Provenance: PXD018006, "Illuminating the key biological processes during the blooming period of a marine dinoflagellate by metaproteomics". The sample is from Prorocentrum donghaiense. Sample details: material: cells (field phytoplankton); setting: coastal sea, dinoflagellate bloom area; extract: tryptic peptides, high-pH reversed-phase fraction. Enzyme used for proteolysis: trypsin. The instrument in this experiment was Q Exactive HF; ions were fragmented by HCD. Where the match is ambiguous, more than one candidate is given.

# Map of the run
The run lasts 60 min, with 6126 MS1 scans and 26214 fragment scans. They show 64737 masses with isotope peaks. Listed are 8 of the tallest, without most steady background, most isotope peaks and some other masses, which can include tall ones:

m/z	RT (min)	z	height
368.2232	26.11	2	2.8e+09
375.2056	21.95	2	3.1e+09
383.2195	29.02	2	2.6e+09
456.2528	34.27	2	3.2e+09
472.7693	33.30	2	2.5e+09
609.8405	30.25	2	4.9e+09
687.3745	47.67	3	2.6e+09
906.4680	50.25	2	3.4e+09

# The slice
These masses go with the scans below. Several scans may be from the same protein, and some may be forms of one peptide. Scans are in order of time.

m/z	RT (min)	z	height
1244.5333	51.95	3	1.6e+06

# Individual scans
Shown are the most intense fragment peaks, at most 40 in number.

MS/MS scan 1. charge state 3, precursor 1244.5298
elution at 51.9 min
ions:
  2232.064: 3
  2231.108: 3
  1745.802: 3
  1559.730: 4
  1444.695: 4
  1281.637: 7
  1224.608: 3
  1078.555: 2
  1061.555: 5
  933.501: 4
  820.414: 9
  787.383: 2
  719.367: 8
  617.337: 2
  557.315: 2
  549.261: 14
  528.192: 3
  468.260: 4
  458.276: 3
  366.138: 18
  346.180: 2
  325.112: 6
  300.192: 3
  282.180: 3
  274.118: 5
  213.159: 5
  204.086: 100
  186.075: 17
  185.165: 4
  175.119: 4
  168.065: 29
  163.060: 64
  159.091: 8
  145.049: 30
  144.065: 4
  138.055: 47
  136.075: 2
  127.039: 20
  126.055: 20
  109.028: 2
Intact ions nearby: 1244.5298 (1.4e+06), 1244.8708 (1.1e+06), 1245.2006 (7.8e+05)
Annotation: nothing assigned
Putative peptide: none found

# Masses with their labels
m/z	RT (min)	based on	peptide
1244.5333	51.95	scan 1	no label